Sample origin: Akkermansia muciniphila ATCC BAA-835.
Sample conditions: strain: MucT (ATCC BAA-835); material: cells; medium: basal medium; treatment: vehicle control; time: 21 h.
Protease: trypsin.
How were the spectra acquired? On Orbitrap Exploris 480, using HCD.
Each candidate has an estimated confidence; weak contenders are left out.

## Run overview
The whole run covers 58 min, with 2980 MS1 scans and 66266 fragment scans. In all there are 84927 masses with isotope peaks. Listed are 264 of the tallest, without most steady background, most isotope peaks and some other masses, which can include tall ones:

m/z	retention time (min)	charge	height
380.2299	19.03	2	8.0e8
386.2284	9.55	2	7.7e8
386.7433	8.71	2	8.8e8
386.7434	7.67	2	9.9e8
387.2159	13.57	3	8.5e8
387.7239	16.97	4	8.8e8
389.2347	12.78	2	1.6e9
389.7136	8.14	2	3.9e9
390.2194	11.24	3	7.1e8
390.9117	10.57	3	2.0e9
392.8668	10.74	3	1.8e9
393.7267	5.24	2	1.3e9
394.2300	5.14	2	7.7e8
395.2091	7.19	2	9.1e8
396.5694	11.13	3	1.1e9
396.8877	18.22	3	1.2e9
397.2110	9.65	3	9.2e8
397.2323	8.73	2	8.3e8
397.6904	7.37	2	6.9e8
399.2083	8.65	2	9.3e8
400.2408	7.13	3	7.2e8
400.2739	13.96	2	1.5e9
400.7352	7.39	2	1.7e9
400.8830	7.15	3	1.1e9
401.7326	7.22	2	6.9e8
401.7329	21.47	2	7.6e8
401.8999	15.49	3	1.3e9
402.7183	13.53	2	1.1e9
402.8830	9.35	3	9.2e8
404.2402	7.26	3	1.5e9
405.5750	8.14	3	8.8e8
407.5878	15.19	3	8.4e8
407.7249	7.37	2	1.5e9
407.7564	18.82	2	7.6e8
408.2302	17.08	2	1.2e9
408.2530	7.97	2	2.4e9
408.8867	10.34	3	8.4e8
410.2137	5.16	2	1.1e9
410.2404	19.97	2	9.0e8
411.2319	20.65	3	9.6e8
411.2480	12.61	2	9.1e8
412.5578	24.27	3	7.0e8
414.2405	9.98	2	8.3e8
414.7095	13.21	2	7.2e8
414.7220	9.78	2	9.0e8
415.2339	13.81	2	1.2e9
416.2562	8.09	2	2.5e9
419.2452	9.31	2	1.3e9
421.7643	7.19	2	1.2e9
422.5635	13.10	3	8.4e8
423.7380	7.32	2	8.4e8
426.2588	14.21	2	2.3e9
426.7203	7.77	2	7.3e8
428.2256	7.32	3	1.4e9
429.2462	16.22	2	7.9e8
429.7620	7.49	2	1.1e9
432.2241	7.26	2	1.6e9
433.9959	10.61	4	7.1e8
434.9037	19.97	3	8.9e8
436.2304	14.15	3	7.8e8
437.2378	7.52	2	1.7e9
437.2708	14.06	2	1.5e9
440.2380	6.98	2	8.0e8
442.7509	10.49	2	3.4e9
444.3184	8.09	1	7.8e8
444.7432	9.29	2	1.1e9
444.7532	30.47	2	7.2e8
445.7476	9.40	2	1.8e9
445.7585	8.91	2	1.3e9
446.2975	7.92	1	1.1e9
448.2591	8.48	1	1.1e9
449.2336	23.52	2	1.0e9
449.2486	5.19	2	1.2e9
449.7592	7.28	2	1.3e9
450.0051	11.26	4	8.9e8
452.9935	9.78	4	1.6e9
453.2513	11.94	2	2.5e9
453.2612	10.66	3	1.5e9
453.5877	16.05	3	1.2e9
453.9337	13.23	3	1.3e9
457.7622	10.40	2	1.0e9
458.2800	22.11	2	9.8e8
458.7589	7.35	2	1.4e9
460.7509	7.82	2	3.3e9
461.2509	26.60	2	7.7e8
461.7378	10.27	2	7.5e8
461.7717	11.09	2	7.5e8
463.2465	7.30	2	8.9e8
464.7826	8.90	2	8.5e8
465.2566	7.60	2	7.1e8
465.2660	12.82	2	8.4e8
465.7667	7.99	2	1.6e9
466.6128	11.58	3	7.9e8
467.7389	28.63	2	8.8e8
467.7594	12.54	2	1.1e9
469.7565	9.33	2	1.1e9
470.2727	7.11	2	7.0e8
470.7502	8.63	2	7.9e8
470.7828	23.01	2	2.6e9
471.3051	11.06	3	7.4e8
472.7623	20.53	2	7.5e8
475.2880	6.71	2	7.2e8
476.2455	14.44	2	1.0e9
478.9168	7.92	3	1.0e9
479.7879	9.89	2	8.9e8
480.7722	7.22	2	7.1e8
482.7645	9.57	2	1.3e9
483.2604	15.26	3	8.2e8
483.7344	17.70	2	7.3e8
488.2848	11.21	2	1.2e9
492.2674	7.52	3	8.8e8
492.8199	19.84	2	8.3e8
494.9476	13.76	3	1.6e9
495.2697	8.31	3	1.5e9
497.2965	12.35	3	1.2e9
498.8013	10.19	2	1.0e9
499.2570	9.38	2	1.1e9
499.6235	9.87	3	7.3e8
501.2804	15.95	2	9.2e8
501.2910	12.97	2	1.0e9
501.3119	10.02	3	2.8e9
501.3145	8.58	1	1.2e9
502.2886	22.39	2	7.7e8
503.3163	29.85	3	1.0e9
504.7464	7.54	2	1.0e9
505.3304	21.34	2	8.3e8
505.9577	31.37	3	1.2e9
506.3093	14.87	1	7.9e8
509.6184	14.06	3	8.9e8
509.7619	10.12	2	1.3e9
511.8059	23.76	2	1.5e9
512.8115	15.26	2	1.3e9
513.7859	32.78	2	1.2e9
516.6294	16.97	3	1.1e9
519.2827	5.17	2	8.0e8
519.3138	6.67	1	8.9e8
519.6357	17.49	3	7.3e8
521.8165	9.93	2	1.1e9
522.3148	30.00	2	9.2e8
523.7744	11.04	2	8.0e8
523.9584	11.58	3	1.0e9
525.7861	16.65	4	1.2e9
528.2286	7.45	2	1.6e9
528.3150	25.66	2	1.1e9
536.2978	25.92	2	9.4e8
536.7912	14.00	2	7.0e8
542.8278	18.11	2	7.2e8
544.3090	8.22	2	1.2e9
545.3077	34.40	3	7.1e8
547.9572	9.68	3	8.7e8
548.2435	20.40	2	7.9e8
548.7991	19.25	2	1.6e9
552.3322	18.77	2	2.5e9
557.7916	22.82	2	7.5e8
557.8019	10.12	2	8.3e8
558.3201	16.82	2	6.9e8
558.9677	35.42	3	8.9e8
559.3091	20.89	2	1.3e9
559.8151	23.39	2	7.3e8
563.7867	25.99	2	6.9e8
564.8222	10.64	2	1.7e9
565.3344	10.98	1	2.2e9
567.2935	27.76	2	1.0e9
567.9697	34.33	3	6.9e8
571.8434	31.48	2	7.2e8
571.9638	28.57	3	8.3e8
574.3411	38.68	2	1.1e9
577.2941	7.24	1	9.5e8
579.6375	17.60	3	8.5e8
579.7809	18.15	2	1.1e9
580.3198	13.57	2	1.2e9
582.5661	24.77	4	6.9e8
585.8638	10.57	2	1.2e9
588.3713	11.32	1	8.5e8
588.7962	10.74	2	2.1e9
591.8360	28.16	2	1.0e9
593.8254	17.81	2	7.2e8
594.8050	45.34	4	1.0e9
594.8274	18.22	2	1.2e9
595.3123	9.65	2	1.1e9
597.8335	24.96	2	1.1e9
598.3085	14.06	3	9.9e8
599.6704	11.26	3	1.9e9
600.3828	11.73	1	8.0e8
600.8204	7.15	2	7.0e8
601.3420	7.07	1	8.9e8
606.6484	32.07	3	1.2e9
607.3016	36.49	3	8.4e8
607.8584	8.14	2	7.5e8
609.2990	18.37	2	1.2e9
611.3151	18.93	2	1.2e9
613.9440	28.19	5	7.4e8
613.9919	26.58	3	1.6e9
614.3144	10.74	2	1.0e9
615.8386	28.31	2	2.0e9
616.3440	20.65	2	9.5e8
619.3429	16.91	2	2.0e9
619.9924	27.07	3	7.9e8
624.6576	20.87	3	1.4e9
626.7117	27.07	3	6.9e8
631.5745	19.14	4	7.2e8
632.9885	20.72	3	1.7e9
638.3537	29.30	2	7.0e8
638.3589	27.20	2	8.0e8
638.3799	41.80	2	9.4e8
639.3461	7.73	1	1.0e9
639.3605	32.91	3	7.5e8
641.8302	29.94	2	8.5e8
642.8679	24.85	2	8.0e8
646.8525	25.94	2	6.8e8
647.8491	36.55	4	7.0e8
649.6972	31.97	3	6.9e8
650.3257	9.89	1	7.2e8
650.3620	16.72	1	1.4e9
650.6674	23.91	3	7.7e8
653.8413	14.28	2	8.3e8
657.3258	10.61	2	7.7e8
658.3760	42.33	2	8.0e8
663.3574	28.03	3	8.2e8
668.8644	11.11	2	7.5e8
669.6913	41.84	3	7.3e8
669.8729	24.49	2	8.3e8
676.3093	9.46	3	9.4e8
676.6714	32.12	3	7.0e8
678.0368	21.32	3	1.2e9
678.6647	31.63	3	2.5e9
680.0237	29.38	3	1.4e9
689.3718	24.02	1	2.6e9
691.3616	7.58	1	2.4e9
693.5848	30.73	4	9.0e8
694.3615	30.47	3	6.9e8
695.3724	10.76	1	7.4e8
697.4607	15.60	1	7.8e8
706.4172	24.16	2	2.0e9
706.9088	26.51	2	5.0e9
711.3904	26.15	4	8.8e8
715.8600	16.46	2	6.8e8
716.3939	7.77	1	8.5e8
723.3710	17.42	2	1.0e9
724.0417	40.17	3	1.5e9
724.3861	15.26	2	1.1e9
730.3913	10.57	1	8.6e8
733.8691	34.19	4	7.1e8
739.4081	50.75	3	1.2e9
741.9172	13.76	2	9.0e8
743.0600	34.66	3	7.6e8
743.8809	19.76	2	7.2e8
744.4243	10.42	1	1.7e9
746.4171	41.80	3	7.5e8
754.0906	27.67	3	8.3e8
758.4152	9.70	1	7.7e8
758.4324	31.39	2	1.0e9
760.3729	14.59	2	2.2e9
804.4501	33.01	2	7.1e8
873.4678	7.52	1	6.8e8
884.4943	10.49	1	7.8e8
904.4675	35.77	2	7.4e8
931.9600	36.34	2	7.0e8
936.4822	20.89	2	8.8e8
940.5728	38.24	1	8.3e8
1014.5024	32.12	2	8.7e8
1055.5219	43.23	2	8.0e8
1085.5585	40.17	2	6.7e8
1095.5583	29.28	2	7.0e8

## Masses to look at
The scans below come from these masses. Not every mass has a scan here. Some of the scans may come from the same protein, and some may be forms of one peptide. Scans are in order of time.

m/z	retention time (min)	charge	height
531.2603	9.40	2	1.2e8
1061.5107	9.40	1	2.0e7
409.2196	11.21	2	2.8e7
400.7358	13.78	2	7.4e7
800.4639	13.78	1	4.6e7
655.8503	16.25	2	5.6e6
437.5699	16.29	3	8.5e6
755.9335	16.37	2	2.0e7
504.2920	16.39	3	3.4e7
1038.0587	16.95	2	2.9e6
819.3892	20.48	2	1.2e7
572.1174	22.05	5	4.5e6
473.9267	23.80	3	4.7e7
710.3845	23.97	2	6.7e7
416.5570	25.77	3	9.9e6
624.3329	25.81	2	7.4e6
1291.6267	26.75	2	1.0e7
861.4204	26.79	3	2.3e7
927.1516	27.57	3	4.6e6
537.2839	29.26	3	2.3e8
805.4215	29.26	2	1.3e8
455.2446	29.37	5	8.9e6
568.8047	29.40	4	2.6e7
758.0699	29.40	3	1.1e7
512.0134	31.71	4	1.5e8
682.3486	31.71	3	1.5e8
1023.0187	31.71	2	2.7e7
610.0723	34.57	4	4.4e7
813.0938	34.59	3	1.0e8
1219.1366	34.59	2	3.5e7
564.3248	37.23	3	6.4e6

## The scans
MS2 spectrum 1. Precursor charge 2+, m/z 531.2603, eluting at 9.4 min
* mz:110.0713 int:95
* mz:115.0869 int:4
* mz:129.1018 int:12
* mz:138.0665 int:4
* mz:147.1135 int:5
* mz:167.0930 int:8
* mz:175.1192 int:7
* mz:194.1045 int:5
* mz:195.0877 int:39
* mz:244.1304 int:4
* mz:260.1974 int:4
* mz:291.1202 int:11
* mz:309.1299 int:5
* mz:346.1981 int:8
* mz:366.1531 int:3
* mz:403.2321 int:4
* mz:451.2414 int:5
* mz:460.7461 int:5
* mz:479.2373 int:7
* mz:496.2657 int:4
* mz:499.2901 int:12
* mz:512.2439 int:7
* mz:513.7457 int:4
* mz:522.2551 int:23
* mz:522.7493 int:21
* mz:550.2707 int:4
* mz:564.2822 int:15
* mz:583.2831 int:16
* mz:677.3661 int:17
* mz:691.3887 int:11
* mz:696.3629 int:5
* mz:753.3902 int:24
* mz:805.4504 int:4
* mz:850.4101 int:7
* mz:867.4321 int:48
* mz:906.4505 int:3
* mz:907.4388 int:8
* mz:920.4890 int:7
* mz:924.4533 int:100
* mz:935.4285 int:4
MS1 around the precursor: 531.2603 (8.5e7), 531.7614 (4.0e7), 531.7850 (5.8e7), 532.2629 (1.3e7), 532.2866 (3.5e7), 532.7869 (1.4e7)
Assignments: imm. H at 110.0713 | a2 at 167.0930 | y1 at 175.1192 | b2 at 195.0877 | b3-H2O at 291.1202 | b3 at 309.1299 | b4 at 366.1531 | a5 at 451.2414 | b5 at 479.2373 | y4 at 512.2439 | precursor-H2O²⁺ at 522.2551 | precursor-NH3²⁺ at 522.7493 | b6 at 550.2707 | y5 at 583.2831 | y6 at 696.3629 | y7 at 753.3902 | y8-NH3 at 850.4101 | y8 at 867.4321 | y9-H2O at 906.4505 | y9-NH3 at 907.4388 | y9 at 924.4533
Matches:
1) HGNGLAYSSR (99%)
Protein: Pantothenate synthetase (panC, B2UND0)
Probable second peptide in the scan: AADKLGTQMK/2 at m/z 531.78, with y1 at 147.1135 | b5 at 499.2901 | y5 at 564.2822 | y6 at 677.3661 | y8 at 920.4890

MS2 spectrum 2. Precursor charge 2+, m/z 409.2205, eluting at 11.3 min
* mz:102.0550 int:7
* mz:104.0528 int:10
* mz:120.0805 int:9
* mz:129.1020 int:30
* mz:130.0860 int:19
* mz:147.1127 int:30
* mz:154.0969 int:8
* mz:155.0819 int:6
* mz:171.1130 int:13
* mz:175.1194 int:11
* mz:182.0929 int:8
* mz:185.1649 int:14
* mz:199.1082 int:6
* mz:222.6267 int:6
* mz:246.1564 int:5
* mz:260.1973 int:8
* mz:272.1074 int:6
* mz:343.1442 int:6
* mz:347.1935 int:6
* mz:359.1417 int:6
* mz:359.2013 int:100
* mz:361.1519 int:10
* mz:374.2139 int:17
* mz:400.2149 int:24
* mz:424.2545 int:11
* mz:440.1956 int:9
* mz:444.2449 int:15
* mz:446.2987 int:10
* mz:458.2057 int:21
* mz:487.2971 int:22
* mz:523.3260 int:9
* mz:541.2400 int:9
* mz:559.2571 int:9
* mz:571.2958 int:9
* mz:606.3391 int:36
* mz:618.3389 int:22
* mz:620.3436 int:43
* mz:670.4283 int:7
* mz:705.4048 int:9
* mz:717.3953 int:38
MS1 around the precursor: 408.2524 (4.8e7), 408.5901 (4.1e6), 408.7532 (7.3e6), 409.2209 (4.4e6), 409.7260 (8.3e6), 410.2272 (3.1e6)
Assignments: imm. M at 104.0528 | y1 at 175.1194 | b2-H2O at 182.0929 | y2 at 246.1564 | y3 at 374.2139 | precursor-H2O²⁺ at 400.2149 | y4 at 487.2971 | y5 at 618.3389
Matches:
1) QAMLQAR (99%)
Protein: Pantothenate synthetase (panC, B2UND0)

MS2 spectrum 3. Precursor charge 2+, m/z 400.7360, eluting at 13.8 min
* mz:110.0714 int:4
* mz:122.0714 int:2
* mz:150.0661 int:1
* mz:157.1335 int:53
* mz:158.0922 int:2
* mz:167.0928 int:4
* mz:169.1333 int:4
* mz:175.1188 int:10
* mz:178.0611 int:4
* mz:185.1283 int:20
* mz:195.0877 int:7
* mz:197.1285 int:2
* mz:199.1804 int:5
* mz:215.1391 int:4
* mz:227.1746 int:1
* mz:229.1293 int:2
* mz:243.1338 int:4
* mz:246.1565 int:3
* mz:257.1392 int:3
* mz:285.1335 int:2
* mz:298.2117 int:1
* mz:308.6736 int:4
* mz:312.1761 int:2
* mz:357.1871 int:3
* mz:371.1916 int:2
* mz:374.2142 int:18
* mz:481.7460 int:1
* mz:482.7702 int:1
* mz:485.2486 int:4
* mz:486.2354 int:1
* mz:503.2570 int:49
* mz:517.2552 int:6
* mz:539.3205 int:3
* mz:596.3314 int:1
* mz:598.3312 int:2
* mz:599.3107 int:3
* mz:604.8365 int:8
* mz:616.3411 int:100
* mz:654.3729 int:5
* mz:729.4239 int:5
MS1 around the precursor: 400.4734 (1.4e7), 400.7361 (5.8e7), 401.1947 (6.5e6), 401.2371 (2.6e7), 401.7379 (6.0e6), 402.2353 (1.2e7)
Assignments: a2 at 157.1335 | y1-NH3 at 158.0922 | y1 at 175.1188 | b2 at 185.1283 | int LL-CO at 199.1804 | int LE-CO at 215.1391 | int LL at 227.1746 | y2-NH3 at 229.1293 | int LE at 243.1338 | y2 at 246.1565 | b3 at 298.2117 | y5²⁺ at 308.6736 | y3-NH3 at 357.1871 | int LEQ at 371.1916 | y3 at 374.2142 | y4-H2O at 485.2486 | y4-NH3 at 486.2354 | y4 at 503.2570 | y5-H2O at 598.3312 | y5-NH3 at 599.3107 | y5 at 616.3411 | y6 at 729.4239
Matches:
1) ALLEQAR (99%)
Protein: Pantothenate synthetase (panC, B2UND0)

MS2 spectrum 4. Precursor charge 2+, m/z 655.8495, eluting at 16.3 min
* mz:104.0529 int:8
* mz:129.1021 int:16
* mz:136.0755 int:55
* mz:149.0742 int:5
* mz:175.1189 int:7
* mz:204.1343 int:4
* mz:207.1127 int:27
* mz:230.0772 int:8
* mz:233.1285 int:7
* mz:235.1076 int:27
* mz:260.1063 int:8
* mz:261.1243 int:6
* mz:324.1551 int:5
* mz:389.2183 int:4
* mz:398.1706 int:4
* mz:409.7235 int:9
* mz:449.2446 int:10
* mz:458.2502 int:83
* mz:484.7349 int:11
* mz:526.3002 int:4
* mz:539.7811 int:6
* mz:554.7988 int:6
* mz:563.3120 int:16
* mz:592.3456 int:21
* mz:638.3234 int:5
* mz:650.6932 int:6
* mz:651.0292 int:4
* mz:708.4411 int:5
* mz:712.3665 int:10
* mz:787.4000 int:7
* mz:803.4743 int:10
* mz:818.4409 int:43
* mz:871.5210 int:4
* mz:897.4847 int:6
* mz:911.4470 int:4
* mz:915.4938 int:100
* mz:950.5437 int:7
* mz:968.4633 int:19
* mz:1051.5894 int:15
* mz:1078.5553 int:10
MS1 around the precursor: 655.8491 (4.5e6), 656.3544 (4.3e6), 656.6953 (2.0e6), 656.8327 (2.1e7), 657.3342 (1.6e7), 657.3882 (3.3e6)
Assignments: imm. M at 104.0529 | y1 at 175.1189 | b2 at 260.1063 | y9²⁺ at 526.3002 | y7 at 803.4743 | y8 at 950.5437 | y9 at 1051.5894
Matches:
1) MQTFSTKAQLR (90%)
Protein: Pantothenate synthetase (panC, B2UND0)
Probable second peptide in the scan: AYYPPEPYKGK/2 at m/z 656.83, with y2 at 204.1343 | b2 at 235.1076 | b3 at 398.1706 | y5 at 592.3456 | y7 at 818.4409 | y8 at 915.4938 | y9 at 1078.5553

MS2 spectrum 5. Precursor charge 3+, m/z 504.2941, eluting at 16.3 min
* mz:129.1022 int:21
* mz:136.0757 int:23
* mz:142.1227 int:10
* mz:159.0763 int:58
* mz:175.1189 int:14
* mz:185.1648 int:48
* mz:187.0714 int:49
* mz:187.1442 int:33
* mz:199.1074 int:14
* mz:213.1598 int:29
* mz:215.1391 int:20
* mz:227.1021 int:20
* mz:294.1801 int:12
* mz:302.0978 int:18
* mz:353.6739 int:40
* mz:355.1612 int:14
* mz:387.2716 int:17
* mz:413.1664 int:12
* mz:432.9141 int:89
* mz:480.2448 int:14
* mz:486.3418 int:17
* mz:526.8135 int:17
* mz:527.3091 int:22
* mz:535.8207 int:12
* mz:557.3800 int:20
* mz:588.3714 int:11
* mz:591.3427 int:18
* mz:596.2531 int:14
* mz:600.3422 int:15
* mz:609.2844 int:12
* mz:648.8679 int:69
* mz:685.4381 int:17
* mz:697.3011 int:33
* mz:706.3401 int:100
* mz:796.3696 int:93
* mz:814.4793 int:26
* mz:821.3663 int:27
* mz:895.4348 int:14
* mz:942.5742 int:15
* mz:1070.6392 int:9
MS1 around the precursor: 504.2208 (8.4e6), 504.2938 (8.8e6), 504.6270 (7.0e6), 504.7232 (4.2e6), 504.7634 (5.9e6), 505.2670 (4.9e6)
Assignments: y1 at 175.1189 | a2 at 187.1442 | b2 at 215.1391 | b3-H2O at 294.1801 | int PEQ at 355.1612 | y3 at 387.2716 | y11³⁺ at 432.9141 | y4 at 486.3418 | y9-H2O²⁺ at 526.8135 | y9-NH3²⁺ at 527.3091 | y9²⁺ at 535.8207 | y5 at 557.3800 | y10-H2O²⁺ at 591.3427 | y10²⁺ at 600.3422 | y11²⁺ at 648.8679 | y6 at 685.4381 | y7 at 814.4793 | y8 at 942.5742 | y9 at 1070.6392
Matches:
1) LTPEQKEQAVVIR (99%)
Protein: Pantothenate synthetase (panC, B2UND0)
Probable second peptide in the scan: DADPEGEFK/2 at m/z 504.22, with b2 at 187.0714 | b3 at 302.0978 | y4 at 480.2448 | y5 at 609.2844 | y6 at 706.3401 | y7 at 821.3663

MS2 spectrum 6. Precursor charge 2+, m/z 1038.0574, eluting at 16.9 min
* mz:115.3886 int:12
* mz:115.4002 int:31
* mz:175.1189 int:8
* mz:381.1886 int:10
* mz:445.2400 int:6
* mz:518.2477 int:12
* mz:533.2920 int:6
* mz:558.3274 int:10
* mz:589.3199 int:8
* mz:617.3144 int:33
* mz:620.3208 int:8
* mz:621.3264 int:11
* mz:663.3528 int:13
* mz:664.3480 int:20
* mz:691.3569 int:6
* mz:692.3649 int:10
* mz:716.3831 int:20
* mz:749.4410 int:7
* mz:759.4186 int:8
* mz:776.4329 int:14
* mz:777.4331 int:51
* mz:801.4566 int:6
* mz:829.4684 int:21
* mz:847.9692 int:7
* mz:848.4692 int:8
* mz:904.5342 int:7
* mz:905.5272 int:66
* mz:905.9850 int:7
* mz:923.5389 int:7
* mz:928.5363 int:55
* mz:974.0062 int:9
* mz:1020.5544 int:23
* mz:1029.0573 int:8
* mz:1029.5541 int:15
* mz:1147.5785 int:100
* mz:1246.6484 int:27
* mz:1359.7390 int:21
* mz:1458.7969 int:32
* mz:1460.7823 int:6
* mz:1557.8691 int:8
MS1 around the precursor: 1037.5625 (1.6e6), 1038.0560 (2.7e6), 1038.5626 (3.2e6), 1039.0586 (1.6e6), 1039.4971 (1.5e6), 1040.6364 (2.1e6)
Assignments: y1 at 175.1189 | b3 at 381.1886 | b4 at 518.2477 | a5 at 589.3199 | b5 at 617.3144 | b6 at 716.3831 | b7 at 829.4684 | y16²⁺ at 847.9692 | y16²⁺ M+1 at 848.4692 | b8 at 928.5363 | y18²⁺ at 974.0062 | precursor-H2O²⁺ at 1029.0573 | precursor-NH3²⁺ at 1029.5541 | y11 at 1147.5785 | y12 at 1246.6484 | y13 at 1359.7390 | y14 at 1458.7969 | y15 at 1557.8691
Matches:
1) KHDHVVLVPTMGALHAGHR (90%)
Protein: Pantothenate synthetase (panC, B2UND0)

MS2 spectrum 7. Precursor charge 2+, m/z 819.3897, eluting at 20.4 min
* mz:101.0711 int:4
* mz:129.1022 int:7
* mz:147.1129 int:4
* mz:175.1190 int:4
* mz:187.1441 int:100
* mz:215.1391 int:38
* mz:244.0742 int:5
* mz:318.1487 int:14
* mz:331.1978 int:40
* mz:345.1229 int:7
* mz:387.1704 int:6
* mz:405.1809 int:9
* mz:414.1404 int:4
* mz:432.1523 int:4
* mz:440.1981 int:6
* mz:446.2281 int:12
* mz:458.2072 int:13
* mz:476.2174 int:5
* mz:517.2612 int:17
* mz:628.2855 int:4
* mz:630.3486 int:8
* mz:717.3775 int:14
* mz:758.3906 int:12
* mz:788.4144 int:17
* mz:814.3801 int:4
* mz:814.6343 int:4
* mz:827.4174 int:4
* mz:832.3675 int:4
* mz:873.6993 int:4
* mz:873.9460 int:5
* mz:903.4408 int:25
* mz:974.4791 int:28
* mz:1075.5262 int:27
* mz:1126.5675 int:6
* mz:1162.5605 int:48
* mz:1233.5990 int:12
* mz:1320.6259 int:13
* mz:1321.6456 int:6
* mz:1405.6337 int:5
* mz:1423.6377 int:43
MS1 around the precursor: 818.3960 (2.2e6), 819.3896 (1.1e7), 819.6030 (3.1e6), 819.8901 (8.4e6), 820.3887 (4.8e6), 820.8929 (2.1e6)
Assignments: y1-H2O at 129.1022 | y1 at 147.1129 | a2 at 187.1441 | b2 at 215.1391 | b3 at 318.1487 | y3 at 331.1978 | b4-H2O at 387.1704 | b4 at 405.1809 | y4 at 446.2281 | b5-H2O at 458.2072 | b5 at 476.2174 | y5 at 517.2612 | y6 at 630.3486 | y7 at 717.3775 | y8 at 788.4144 | y9 at 903.4408 | y10 at 974.4791 | y11 at 1075.5262 | y12 at 1162.5605 | y13 at 1233.5990 | y14 at 1320.6259 | y15-H2O at 1405.6337 | y15 at 1423.6377
Matches:
1) TICSASTADASIADPSK (99%)
Protein: Large ribosomal subunit protein uL18 (rplR, B2UQM6)

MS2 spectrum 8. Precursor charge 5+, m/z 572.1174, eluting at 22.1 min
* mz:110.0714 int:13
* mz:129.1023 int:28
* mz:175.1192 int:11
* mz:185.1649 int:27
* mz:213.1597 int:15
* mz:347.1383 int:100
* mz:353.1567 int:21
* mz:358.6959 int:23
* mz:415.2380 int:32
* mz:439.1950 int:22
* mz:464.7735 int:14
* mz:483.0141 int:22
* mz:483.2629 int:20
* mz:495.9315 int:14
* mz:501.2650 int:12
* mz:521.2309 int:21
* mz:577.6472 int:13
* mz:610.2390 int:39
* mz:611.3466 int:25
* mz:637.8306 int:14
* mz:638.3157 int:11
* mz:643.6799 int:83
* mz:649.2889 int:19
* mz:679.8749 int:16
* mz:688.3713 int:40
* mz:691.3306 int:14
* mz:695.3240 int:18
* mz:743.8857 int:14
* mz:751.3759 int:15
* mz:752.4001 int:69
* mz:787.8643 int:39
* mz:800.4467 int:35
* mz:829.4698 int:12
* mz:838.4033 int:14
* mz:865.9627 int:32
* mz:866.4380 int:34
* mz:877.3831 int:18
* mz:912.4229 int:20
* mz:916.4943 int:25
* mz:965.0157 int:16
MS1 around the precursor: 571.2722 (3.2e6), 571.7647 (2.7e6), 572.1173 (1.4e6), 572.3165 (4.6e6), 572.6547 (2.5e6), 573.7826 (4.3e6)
Assignments: imm. H at 110.0714 | y1 at 175.1192 | b6²⁺ at 358.6959 | b7²⁺ at 415.2380 | b8²⁺ at 464.7735 | y16³⁺ at 577.6472 | y11²⁺ at 611.3466 | y18³⁺ at 643.6799 | y12²⁺ at 679.8749 | b7 at 829.4698 | y16²⁺ at 865.9627 | y17²⁺ at 916.4943 | y18²⁺ at 965.0157
Matches:
1) KHDHVVLVPTMGALHAGHRALLEQAR (90%)
Protein: Pantothenate synthetase (panC, B2UND0)

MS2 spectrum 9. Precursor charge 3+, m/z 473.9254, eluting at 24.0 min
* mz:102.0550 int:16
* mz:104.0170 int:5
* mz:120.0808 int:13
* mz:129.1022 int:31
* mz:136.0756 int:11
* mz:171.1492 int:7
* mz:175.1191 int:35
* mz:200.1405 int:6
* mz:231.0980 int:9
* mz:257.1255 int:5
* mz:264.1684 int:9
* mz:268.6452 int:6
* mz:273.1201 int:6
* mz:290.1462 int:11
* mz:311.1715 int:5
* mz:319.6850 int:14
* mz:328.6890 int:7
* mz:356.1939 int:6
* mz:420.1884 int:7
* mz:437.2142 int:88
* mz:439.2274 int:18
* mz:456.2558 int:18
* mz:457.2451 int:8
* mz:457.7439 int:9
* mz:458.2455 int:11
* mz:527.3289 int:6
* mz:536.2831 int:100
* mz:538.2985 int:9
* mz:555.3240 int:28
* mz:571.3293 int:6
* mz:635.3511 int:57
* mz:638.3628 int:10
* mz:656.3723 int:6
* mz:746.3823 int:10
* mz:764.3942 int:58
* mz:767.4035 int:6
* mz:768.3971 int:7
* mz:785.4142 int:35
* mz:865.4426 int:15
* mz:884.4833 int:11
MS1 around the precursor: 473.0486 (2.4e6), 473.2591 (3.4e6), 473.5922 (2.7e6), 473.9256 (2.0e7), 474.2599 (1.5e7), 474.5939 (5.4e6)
Assignments: imm. E at 102.0550 | imm. F at 120.0808 | y1 at 175.1191 | b2 at 200.1405 | int TE at 231.0980 | int AAN at 257.1255 | y4²⁺ at 268.6452 | y2-NH3 at 273.1201 | y2 at 290.1462 | b7-H2O²⁺ at 319.6850 | b7²⁺ at 328.6890 | int AANV at 356.1939 | y3-NH3 at 420.1884 | y3 at 437.2142 | b5-NH3 at 439.2274 | b5 at 456.2558 | a6 at 527.3289 | y4 at 536.2831 | b6-NH3 at 538.2985 | b6 at 555.3240 | y5 at 635.3511 | b7-H2O at 638.3628 | b7 at 656.3723 | y6-H2O at 746.3823 | y6 at 764.3942 | b8-H2O at 767.4035 | b8 at 785.4142 | y7 at 865.4426 | b9 at 884.4833
Matches:
1) AKAANVTEVVFDR (95%)
Protein: Large ribosomal subunit protein uL18 (rplR, B2UQM6)

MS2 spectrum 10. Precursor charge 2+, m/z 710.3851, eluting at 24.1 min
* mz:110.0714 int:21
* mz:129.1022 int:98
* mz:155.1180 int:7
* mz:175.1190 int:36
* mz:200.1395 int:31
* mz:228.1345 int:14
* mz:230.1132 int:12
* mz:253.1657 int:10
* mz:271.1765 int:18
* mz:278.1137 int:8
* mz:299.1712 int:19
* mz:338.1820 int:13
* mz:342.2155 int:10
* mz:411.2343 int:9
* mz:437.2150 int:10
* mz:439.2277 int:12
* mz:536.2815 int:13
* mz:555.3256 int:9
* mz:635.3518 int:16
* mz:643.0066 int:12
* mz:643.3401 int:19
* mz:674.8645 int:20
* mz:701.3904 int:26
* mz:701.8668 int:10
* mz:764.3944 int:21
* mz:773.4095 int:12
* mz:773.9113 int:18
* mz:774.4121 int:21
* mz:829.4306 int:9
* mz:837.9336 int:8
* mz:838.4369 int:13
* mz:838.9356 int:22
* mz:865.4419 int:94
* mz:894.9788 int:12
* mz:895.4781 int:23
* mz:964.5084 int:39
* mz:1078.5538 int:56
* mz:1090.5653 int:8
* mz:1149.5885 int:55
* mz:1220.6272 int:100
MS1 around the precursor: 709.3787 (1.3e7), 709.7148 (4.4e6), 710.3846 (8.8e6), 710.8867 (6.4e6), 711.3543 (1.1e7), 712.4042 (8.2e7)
Same neutral mass as scan 9, at another charge and at about the same time. Recurring here: scan 9's b2, b6, y1, y3, y4, y5, y6 and y7.
Assignments: y1 at 175.1190 | b2 at 200.1395 | b3-H2O at 253.1657 | b3 at 271.1765 | b4 at 342.2155 | y3 at 437.2150 | b5-NH3 at 439.2277 | y4 at 536.2815 | b6 at 555.3256 | y5 at 635.3518 | y12²⁺ at 674.8645 | precursor-NH3²⁺ at 701.8668 | y6 at 764.3944 | y7 at 865.4419 | y8 at 964.5084 | y9 at 1078.5538 | y10 at 1149.5885 | y11 at 1220.6272
Matches:
1) AKAANVTEVVFDR (99%)
Protein: Large ribosomal subunit protein uL18 (rplR, B2UQM6)

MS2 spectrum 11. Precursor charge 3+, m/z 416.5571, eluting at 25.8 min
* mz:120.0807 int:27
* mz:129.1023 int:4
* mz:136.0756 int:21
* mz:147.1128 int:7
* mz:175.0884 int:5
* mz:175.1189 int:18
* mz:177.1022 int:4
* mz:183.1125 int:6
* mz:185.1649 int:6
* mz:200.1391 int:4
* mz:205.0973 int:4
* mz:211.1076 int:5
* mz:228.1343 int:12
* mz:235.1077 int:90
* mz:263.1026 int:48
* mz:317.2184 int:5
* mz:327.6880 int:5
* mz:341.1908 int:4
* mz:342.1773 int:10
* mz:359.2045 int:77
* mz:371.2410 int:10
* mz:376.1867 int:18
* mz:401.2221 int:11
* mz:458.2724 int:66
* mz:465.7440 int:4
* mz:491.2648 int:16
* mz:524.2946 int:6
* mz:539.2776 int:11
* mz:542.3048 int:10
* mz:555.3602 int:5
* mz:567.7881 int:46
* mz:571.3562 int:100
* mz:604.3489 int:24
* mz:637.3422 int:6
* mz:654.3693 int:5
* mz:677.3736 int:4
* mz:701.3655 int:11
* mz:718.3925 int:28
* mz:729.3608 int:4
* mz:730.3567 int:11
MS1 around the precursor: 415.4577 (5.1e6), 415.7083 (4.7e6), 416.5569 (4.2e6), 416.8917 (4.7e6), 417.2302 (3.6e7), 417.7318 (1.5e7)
Assignments: imm. F at 120.0807 | y1 at 175.1189 | y5²⁺ at 327.6880 | y6²⁺ at 401.2221 | y7²⁺ at 465.7440 | y8²⁺ at 539.2776 | y9²⁺ at 567.7881 | y5-NH3 at 637.3422 | y5 at 654.3693
Matches:
1) IGFEFPPRER (90%)
Protein: DNA topoisomerase (Amuc_0898, B2UQJ6)
Probable second peptide in the scan: DFLVPSR/2 at m/z 417.23, with b2 at 263.1026 | y3 at 359.2045 | b3 at 376.1867 | y4 at 458.2724 | y5 at 571.3562

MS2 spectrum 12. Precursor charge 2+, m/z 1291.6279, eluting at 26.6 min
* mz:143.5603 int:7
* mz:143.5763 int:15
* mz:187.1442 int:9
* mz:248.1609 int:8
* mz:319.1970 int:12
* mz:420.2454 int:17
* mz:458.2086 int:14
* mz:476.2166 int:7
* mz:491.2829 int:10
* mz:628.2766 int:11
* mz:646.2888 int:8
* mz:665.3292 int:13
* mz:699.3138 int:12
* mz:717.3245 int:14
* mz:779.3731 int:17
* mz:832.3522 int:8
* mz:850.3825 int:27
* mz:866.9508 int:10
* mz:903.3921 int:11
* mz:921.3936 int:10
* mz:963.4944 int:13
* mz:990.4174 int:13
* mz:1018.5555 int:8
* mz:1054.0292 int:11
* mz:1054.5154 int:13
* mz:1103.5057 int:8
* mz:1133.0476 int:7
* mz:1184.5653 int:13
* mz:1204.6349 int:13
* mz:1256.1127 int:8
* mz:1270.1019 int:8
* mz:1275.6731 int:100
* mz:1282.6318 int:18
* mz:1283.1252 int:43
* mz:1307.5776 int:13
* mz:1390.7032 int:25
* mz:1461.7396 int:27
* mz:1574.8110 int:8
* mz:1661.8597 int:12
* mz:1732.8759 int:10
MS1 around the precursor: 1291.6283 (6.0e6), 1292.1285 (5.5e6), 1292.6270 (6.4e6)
Against scan 7, the neutral mass is about 944.48 Da heavier. Recurring here: that scan's b5. Shifted by that mass: scan 7's y3 to 1275.6731 (y12 here), y4 to 1390.7032 (y13 here), y5 to 1461.7396 (y14 here), y6 to 1574.8110 (y15 here), y7 to 1661.8597 (y16 here).
Assignments: a2 at 187.1442 | y2 at 248.1609 | y3 at 319.1970 | y4 at 420.2454 | b5-H2O at 458.2086 | b5 at 476.2166 | y5 at 491.2829 | b7-H2O at 646.2888 | y6 at 665.3292 | b8-H2O at 717.3245 | y7 at 779.3731 | b9-H2O at 832.3522 | y17²⁺ at 866.9508 | b10-H2O at 903.3921 | b10 at 921.3936 | y9 at 963.4944 | b11-H2O at 990.4174 | y21²⁺ at 1054.0292 | b12-H2O at 1103.5057 | y23²⁺ at 1133.0476 | y24²⁺ at 1184.5653 | y12 at 1275.6731 | precursor-H2O²⁺ at 1282.6318 | precursor-NH3²⁺ at 1283.1252 | b14 at 1307.5776 | y13 at 1390.7032 | y14 at 1461.7396 | y15 at 1574.8110 | y16 at 1661.8597
Matches:
1) TICSASTADASIADPSKLANC(pam)ATATK (90%)
Protein: Large ribosomal subunit protein uL18 (rplR, B2UQM6)

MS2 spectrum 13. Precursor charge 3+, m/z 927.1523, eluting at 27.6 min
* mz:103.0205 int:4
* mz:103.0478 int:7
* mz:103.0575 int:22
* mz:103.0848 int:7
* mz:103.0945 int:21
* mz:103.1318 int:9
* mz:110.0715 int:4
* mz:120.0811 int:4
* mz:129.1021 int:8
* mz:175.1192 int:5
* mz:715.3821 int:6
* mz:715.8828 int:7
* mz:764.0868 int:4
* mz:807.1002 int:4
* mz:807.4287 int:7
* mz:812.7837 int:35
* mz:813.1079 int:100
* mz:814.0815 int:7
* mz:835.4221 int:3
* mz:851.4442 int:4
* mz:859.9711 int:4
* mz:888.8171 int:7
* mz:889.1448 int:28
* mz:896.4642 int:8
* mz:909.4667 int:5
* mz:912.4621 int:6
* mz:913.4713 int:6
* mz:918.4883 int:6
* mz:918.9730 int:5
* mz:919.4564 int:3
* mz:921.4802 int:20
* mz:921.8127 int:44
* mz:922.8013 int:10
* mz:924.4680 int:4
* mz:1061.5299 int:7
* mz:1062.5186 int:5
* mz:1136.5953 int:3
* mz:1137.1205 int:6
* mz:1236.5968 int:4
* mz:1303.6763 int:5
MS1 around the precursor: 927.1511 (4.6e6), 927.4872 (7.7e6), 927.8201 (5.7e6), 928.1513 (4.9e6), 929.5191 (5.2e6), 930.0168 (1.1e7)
Assignments: imm. H at 110.0715 | imm. F at 120.0811 | y1 at 175.1192 | y13²⁺ at 715.3821 | y13²⁺ M+1 at 715.8828 | y16-NH3²⁺ at 835.4221 | b15-NH3²⁺ at 851.4442 | b15²⁺ at 859.9711 | y17²⁺ at 912.4621 | precursor-NH3³⁺ at 921.4802 | precursor-NH3³⁺ M+1 at 921.8127 | y9 at 924.4680 | y10 at 1061.5299 | y21-NH3²⁺ at 1136.5953
Matches:
1) DLDFPVRIHGAEIVRHGNGLAYSSR (60%)
Protein: Pantothenate synthetase (panC, B2UND0), if the peptide is right

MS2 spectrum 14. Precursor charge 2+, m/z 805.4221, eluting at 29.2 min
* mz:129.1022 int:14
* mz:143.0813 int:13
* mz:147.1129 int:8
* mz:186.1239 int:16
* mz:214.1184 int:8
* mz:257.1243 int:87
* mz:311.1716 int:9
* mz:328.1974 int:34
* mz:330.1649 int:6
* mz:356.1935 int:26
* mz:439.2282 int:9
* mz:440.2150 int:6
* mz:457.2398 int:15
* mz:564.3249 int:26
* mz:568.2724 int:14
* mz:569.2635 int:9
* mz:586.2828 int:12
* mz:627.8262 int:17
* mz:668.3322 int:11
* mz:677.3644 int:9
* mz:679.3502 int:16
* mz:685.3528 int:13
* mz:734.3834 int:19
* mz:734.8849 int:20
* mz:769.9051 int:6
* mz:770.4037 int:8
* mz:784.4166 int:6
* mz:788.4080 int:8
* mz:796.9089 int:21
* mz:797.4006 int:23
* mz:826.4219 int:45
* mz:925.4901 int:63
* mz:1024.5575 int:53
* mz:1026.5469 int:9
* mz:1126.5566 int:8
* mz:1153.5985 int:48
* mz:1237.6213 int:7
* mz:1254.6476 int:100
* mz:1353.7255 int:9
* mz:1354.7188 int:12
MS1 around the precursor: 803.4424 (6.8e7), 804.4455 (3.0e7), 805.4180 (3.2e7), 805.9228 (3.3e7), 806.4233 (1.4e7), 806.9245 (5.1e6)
Assignments: y1-H2O at 129.1022 | b2 at 143.0813 | y1 at 147.1129 | int NV-CO at 186.1239 | int NV at 214.1184 | b3 at 257.1243 | a4 at 328.1974 | int VTE at 330.1649 | b4 at 356.1935 | b5-H2O at 439.2282 | b5-NH3 at 440.2150 | b5 at 457.2398 | y5 at 564.3249 | b6-H2O at 568.2724 | b6 at 586.2828 | y11²⁺ at 627.8262 | b7-NH3 at 668.3322 | y12²⁺ at 677.3644 | y6 at 679.3502 | b7 at 685.3528 | y13²⁺ at 734.3834 | y13²⁺ M+1 at 734.8849 | y14²⁺ at 769.9051 | y14²⁺ M+1 at 770.4037 | b8 at 784.4166 | precursor-NH3²⁺ at 796.9089 | y7 at 826.4219 | y8 at 925.4901 | y9 at 1024.5575 | y10 at 1153.5985 | y11-NH3 at 1237.6213 | y11 at 1254.6476 | y12 at 1353.7255 | y12 M+1 at 1354.7188
Matches:
1) AANVTEVVFDRGGFK (99%)
Protein: Large ribosomal subunit protein uL18 (rplR, B2UQM6)

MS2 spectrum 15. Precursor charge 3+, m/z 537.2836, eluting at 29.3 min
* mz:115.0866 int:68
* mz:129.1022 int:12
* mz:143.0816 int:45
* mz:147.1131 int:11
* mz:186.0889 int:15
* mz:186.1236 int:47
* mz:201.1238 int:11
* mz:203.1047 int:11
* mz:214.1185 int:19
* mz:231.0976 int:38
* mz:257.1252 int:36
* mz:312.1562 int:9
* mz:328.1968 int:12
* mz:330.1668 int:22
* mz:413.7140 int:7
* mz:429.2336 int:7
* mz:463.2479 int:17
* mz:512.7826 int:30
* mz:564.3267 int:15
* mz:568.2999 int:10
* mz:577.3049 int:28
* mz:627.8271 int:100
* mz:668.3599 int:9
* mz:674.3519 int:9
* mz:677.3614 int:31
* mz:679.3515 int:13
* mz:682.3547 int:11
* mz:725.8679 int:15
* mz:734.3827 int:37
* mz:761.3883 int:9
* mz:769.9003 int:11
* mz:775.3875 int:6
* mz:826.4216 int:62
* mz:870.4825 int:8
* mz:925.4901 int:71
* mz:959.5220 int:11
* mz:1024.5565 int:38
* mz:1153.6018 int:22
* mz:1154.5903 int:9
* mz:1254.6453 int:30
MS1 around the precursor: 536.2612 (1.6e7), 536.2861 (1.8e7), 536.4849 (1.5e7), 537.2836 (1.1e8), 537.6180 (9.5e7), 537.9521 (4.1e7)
Same neutral mass as scan 14, at another charge and at about the same time. Recurring here: that scan's y8, y9, y10, y11, y11²⁺, y12²⁺, y13²⁺ and y14²⁺.
Assignments: a2 at 115.0866 | y1-H2O at 129.1022 | b2 at 143.0816 | y1 at 147.1131 | int AN at 186.0889 | int NV-CO at 186.1236 | int VT at 201.1238 | int TE-CO at 203.1047 | int NV at 214.1185 | int TE at 231.0976 | b3 at 257.1252 | int VTE-H2O at 312.1562 | int VTE at 330.1668 | y7²⁺ at 413.7140 | int VTEV at 429.2336 | y8²⁺ at 463.2479 | y9²⁺ at 512.7826 | y5 at 564.3267 | y10-H2O²⁺ at 568.2999 | y10²⁺ at 577.3049 | y11²⁺ at 627.8271 | y12-H2O²⁺ at 668.3599 | y12²⁺ at 677.3614 | y6 at 679.3515 | y13-NH3²⁺ at 725.8679 | y13²⁺ at 734.3827 | y14-NH3²⁺ at 761.3883 | y14²⁺ at 769.9003 | y7 at 826.4216 | y8 at 925.4901 | y9 at 1024.5565 | y10 at 1153.6018 | y11 at 1254.6453
Matches:
1) AANVTEVVFDRGGFK (99%)
Protein: Large ribosomal subunit protein uL18 (rplR, B2UQM6)

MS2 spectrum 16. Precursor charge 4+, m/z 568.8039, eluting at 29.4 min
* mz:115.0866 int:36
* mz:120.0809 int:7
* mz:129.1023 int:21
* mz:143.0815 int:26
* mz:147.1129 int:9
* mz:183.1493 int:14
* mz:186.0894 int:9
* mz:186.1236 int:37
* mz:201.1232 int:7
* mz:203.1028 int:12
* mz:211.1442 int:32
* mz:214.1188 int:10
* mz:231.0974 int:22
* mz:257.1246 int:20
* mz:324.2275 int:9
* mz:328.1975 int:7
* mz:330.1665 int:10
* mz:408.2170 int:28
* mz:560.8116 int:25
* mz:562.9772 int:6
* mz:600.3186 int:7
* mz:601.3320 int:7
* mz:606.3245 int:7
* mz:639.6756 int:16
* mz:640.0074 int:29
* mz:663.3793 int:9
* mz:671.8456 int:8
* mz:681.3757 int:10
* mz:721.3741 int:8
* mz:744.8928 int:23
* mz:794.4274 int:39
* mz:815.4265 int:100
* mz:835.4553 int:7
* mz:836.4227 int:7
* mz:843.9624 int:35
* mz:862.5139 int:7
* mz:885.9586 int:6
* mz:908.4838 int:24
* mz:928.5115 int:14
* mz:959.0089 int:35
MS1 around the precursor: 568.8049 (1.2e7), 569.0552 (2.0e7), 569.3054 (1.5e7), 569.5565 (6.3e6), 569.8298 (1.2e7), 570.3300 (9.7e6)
Compared with scan 14, the neutral mass is about 662.36 Da heavier. The peaks in common include scan 14's b2, b3 and y1. Shifted by that mass, divided by the ion's charge: scan 14's y11²⁺ to 959.0089 (y17²⁺ here).
Assignments: a2 at 115.0866 | imm. F at 120.0809 | y1-H2O at 129.1023 | b2 at 143.0815 | y1 at 147.1129 | b3 at 257.1246 | int VTE at 330.1665 | y15³⁺ at 562.9772 | y17³⁺ at 639.6756 | y17³⁺ M+1 at 640.0074 | y6 at 681.3757 | y13²⁺ at 744.8928 | y14²⁺ at 794.4274 | y15-NH3²⁺ at 835.4553 | y15²⁺ at 843.9624 | y16²⁺ at 908.4838 | y17²⁺ at 959.0089
Matches:
1) AANVTEVVFDRGGFKFCGKVK (90%)
Protein: Large ribosomal subunit protein uL18 (rplR, B2UQM6)

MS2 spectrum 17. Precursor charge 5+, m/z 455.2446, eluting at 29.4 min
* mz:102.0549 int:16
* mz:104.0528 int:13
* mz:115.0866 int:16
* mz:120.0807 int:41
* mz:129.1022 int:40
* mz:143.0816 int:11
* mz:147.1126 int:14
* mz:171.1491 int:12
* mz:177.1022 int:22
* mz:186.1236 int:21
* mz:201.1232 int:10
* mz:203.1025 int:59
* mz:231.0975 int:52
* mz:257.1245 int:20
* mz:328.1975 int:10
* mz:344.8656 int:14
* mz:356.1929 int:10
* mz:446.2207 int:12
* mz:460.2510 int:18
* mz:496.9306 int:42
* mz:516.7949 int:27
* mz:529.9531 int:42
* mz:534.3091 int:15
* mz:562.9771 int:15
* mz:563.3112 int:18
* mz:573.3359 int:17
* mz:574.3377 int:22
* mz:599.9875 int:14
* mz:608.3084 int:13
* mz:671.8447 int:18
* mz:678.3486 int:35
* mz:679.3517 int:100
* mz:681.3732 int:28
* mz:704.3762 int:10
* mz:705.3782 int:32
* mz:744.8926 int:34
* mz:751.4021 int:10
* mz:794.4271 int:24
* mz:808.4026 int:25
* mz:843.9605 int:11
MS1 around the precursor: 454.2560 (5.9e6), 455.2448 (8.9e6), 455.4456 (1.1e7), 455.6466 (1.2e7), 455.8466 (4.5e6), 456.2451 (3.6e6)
The same neutral mass as scan 16, at another charge and at about the same time. Shared peaks include that scan's b2, b3, y1, y6, y13²⁺, y14²⁺, y15²⁺ and y15³⁺.
Assignments: imm. E at 102.0549 | a2 at 115.0866 | imm. F at 120.0807 | y1-H2O at 129.1022 | b2 at 143.0816 | y1 at 147.1126 | b3 at 257.1245 | a4 at 328.1975 | b4 at 356.1929 | y13³⁺ at 496.9306 | y14³⁺ at 529.9531 | y5 at 534.3091 | y15³⁺ at 562.9771 | y15³⁺ M+1 at 563.3112 | y6 at 681.3732 | y13²⁺ at 744.8926 | y14²⁺ at 794.4271 | y15²⁺ at 843.9605
Matches:
1) AANVTEVVFDRGGFKFCGKVK (90%)
Protein: Large ribosomal subunit protein uL18 (rplR, B2UQM6)

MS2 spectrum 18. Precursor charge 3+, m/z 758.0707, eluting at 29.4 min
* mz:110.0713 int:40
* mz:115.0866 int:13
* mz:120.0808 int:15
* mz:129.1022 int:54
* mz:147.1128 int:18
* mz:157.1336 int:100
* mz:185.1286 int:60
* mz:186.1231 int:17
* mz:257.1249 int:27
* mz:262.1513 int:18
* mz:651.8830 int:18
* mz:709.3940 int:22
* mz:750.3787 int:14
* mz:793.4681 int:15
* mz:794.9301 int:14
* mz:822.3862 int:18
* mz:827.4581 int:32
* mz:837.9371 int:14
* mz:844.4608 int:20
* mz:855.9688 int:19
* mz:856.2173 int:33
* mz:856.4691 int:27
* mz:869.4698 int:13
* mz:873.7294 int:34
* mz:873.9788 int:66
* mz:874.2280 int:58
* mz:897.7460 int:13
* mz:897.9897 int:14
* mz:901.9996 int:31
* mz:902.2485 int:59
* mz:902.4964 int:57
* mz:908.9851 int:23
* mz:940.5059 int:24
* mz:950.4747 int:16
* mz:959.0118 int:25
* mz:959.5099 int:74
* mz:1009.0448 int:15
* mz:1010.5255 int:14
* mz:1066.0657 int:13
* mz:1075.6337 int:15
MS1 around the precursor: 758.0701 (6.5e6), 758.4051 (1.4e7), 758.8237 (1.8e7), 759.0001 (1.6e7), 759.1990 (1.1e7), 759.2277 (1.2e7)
Same neutral mass as scan 16, in a different charge state and at about the same time. The peaks in common include that scan's b3, y1 and y17²⁺.
Assignments: a2 at 115.0866 | imm. F at 120.0808 | y1-H2O at 129.1022 | y1 at 147.1128 | b3 at 257.1249 | y17-NH3²⁺ at 950.4747 | y17²⁺ at 959.0118
Matches:
1) AANVTEVVFDRGGFKFCGKVK (60%)
Protein: Large ribosomal subunit protein uL18 (rplR, B2UQM6), if the peptide is right

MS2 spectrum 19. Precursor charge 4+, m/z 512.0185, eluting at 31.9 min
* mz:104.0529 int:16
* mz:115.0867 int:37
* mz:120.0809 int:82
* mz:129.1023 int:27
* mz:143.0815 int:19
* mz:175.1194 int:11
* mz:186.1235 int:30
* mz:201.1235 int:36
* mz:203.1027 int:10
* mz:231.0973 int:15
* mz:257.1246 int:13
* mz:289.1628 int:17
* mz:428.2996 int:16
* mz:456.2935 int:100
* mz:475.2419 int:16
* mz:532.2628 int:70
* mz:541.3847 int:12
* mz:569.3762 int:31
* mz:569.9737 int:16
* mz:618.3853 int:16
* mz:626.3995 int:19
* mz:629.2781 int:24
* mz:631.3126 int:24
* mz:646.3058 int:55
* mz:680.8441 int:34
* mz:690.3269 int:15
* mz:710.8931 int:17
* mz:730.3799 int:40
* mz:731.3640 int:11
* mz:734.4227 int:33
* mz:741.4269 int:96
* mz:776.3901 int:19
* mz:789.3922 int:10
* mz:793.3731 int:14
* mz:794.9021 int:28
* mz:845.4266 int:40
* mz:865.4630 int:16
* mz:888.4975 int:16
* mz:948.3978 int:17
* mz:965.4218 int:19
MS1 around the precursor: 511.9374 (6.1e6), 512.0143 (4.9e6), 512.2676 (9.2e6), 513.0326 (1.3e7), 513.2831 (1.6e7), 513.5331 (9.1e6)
Against scan 16, the neutral mass is about 227.14 Da lighter. Shared peaks include that scan's b2 and b3. Shifted by that mass, divided by the ion's charge: that scan's y13²⁺ to 631.3126 (y11²⁺ here), y14²⁺ to 680.8441 (y12²⁺ here), y15²⁺ to 730.3799 (y13²⁺ here), y16²⁺ to 794.9021 (y14²⁺ here), y17²⁺ to 845.4266 (y15²⁺ here).
Assignments: a2 at 115.0867 | imm. F at 120.0809 | y1-H2O at 129.1023 | b2 at 143.0815 | y2-H2O at 186.1235 | b3 at 257.1246 | y11²⁺ at 631.3126 | y12²⁺ at 680.8441 | y13²⁺ at 730.3799 | y14²⁺ at 794.9021 | y15²⁺ at 845.4266
Matches:
1) AANVTEVVFDRGGFKFCGK (90%)
Protein: Large ribosomal subunit protein uL18 (rplR, B2UQM6)
Probable second peptide in the scan: RVSLIGDFNGWNR/3 at m/z 511.94, with y1 at 175.1194 | y2 at 289.1628 | b4 at 456.2935 | y3 at 475.2419 | y4 at 532.2628 | b5 at 569.3762 | b6 at 626.3995 | y5 at 646.3058 | b7 at 741.4269 | y6 at 793.3731 | b8 at 888.4975 | y8 at 965.4218

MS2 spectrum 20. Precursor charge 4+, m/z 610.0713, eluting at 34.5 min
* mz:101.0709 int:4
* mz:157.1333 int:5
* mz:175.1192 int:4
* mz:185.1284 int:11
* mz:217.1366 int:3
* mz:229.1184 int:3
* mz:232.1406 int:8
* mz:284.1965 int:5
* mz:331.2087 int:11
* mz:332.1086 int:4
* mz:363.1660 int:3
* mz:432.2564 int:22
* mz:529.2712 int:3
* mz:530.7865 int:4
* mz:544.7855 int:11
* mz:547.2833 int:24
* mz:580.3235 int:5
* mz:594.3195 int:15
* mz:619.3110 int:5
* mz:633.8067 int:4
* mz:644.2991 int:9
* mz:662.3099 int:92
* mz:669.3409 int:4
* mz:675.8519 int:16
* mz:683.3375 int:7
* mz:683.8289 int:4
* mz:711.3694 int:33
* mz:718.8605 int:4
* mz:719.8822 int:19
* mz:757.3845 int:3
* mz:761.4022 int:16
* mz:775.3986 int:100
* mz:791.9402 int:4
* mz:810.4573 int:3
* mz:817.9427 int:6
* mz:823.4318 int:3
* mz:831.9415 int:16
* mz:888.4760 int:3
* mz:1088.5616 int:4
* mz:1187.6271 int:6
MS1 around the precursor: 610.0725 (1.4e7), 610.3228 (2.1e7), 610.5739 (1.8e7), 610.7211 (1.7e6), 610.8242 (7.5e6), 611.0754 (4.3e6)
Assignments: imm. Q at 101.0709 | a2 at 157.1333 | y1 at 175.1192 | b2 at 185.1284 | int ID at 229.1184 | y2 at 232.1406 | b3 at 284.1965 | y3 at 331.2087 | int DDT at 332.1086 | int YAQ at 363.1660 | y4 at 432.2564 | y5-H2O at 529.2712 | b9²⁺ at 544.7855 | y5 at 547.2833 | y6-H2O at 644.2991 | y6 at 662.3099 | b17³⁺ at 669.3409 | b11²⁺ at 675.8519 | b12²⁺ at 711.3694 | y7-H2O at 757.3845 | y7 at 775.3986 | b14-NH3²⁺ at 823.4318 | b14²⁺ at 831.9415 | y8 at 888.4760 | b9 at 1088.5616 | b10 at 1187.6271
Matches:
1) LAVYFSNRHVYAQIIDDTVGR (98%)
Protein: Large ribosomal subunit protein uL18 (rplR, B2UQM6)

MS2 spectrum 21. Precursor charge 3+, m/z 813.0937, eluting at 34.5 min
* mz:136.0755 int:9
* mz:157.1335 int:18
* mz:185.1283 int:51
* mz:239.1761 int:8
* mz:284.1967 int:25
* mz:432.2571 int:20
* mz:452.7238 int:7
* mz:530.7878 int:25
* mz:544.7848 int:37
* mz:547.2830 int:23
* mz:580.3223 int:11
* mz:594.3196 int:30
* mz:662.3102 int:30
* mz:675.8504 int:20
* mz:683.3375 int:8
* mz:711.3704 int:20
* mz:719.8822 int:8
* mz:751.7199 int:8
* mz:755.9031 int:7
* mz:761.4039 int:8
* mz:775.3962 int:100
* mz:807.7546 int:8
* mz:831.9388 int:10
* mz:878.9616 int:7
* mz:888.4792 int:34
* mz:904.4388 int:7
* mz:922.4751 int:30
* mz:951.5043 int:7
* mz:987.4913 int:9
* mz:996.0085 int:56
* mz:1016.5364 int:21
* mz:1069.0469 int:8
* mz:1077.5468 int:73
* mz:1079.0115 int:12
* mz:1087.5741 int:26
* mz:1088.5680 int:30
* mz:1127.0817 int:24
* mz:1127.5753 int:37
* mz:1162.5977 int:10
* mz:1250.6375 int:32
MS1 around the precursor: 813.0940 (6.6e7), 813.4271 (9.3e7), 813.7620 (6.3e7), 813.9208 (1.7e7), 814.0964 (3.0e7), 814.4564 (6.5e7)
Same neutral mass as scan 20, at another charge and at about the same time. Shared peaks include scan 20's b11²⁺, b12²⁺, b14²⁺, y4, y5, y6, y7 and y8.
Assignments: imm. Y at 136.0755 | a2 at 157.1335 | b2 at 185.1283 | b3 at 284.1967 | y4 at 432.2571 | b9²⁺ at 544.7848 | y5 at 547.2830 | y6 at 662.3102 | b11²⁺ at 675.8504 | b12²⁺ at 711.3704 | y19³⁺ at 751.7199 | y7 at 775.3962 | b14²⁺ at 831.9388 | y15²⁺ at 878.9616 | y8 at 888.4792 | y16²⁺ at 922.4751 | b8 at 951.5043 | y17-NH3²⁺ at 987.4913 | y17²⁺ at 996.0085 | y9 at 1016.5364 | y18²⁺ at 1077.5468 | y10 at 1087.5741 | b9 at 1088.5680 | y19²⁺ at 1127.0817 | y19²⁺ M+1 at 1127.5753 | y20²⁺ at 1162.5977 | y11 at 1250.6375
Matches:
1) LAVYFSNRHVYAQIIDDTVGR (99%)
Protein: Large ribosomal subunit protein uL18 (rplR, B2UQM6)

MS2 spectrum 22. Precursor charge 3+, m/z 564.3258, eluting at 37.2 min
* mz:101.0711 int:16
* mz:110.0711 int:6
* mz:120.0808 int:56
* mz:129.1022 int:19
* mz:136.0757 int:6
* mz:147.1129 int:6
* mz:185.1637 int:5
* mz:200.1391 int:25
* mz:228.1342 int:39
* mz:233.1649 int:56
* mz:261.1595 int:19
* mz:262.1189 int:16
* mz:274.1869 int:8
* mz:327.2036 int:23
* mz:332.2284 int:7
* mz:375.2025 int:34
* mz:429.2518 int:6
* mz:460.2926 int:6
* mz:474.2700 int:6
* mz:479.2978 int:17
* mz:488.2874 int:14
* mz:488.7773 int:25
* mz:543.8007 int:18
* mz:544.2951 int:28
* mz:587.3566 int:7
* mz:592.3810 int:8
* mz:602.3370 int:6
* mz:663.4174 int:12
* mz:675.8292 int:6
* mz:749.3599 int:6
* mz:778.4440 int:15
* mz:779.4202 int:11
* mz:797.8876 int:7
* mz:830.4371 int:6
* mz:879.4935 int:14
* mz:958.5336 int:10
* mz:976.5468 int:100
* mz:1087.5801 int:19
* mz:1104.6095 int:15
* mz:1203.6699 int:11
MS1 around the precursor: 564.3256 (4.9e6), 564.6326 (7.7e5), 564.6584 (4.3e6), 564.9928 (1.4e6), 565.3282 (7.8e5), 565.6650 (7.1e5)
Assignments: imm. Q at 101.0711 | imm. F at 120.0808 | y1-H2O at 129.1022 | y1 at 147.1129 | int NL-CO at 200.1391 | int NL at 228.1342 | a2 at 233.1649 | b2 at 261.1595 | int FN at 262.1189 | int NLV at 327.2036 | y3 at 332.2284 | b3 at 375.2025 | a4 at 460.2926 | int FNLV at 474.2700 | y4 at 479.2978 | b4 at 488.2874 | y9²⁺ at 488.7773 | y10-H2O²⁺ at 543.8007 | y10-NH3²⁺ at 544.2951 | b5 at 587.3566 | y5 at 592.3810 | y11²⁺ at 602.3370 | y6 at 663.4174 | y7 at 778.4440 | y8 at 879.4935 | y9-H2O at 958.5336 | y9 at 976.5468 | y10-NH3 at 1087.5801 | y10 at 1104.6095 | y11 at 1203.6699
Matches:
1) LFNLVQPTDAIFGKK (99%)
Protein: Pantothenate synthetase (panC, B2UND0)

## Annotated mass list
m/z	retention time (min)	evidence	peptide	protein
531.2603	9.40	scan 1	HGNGLAYSSR	panC
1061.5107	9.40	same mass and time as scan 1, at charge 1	HGNGLAYSSR	panC
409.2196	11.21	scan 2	QAMLQAR	panC
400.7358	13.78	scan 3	ALLEQAR	panC
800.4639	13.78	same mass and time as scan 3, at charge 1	ALLEQAR	panC
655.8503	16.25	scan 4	MQTFSTKAQLR	panC
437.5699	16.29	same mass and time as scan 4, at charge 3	MQTFSTKAQLR	panC
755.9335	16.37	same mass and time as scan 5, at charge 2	LTPEQKEQAVVIR	panC
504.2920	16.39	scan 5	LTPEQKEQAVVIR	panC
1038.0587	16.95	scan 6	KHDHVVLVPTMGALHAGHR	panC
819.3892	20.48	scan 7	TICSASTADASIADPSK	rplR
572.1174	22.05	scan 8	KHDHVVLVPTMGALHAGHRALLEQAR	panC
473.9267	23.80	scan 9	AKAANVTEVVFDR	rplR
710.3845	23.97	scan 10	AKAANVTEVVFDR	rplR
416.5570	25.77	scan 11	IGFEFPPRER	DNA topoisomerase (B2UQJ6)
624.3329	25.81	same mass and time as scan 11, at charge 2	IGFEFPPRER	DNA topoisomerase (B2UQJ6)
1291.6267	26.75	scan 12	TICSASTADASIADPSKLANC(pam)ATATK	rplR
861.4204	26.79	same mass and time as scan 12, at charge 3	TICSASTADASIADPSKLANC(pam)ATATK	rplR
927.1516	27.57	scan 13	DLDFPVRIHGAEIVRHGNGLAYSSR (uncertain)	panC, if the peptide is right
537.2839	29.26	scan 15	AANVTEVVFDRGGFK	rplR
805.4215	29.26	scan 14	AANVTEVVFDRGGFK	rplR
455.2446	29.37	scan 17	AANVTEVVFDRGGFKFCGKVK	rplR
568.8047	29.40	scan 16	AANVTEVVFDRGGFKFCGKVK	rplR
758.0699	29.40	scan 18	AANVTEVVFDRGGFKFCGKVK (uncertain)	rplR, if the peptide is right
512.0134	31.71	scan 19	AANVTEVVFDRGGFKFCGK	rplR
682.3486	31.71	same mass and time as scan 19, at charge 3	AANVTEVVFDRGGFKFCGK	rplR
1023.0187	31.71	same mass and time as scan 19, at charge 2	AANVTEVVFDRGGFKFCGK	rplR
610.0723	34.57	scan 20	LAVYFSNRHVYAQIIDDTVGR	rplR
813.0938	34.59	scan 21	LAVYFSNRHVYAQIIDDTVGR	rplR
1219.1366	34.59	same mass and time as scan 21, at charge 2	LAVYFSNRHVYAQIIDDTVGR	rplR
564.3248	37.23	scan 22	LFNLVQPTDAIFGKK	panC

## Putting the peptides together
- Scans 1, 2, 3, 4, 5, 6, 8 and 22: 8 peptides of Pantothenate synthetase (panC, B2UND0). These scans cover residues 1-11, 20-45, 138-152, 181-190 and 194-213 of its 281 residues. Scan 13 may belong here too.
- Scans 7, 9, 10, 12, 14, 15, 16, 17, 19, 20 and 21: 7 peptides of Large ribosomal subunit protein uL18 (rplR, B2UQM6). These scans cover residues 30-76 and 85-107 of its 120 residues. Scan 18 may belong here too.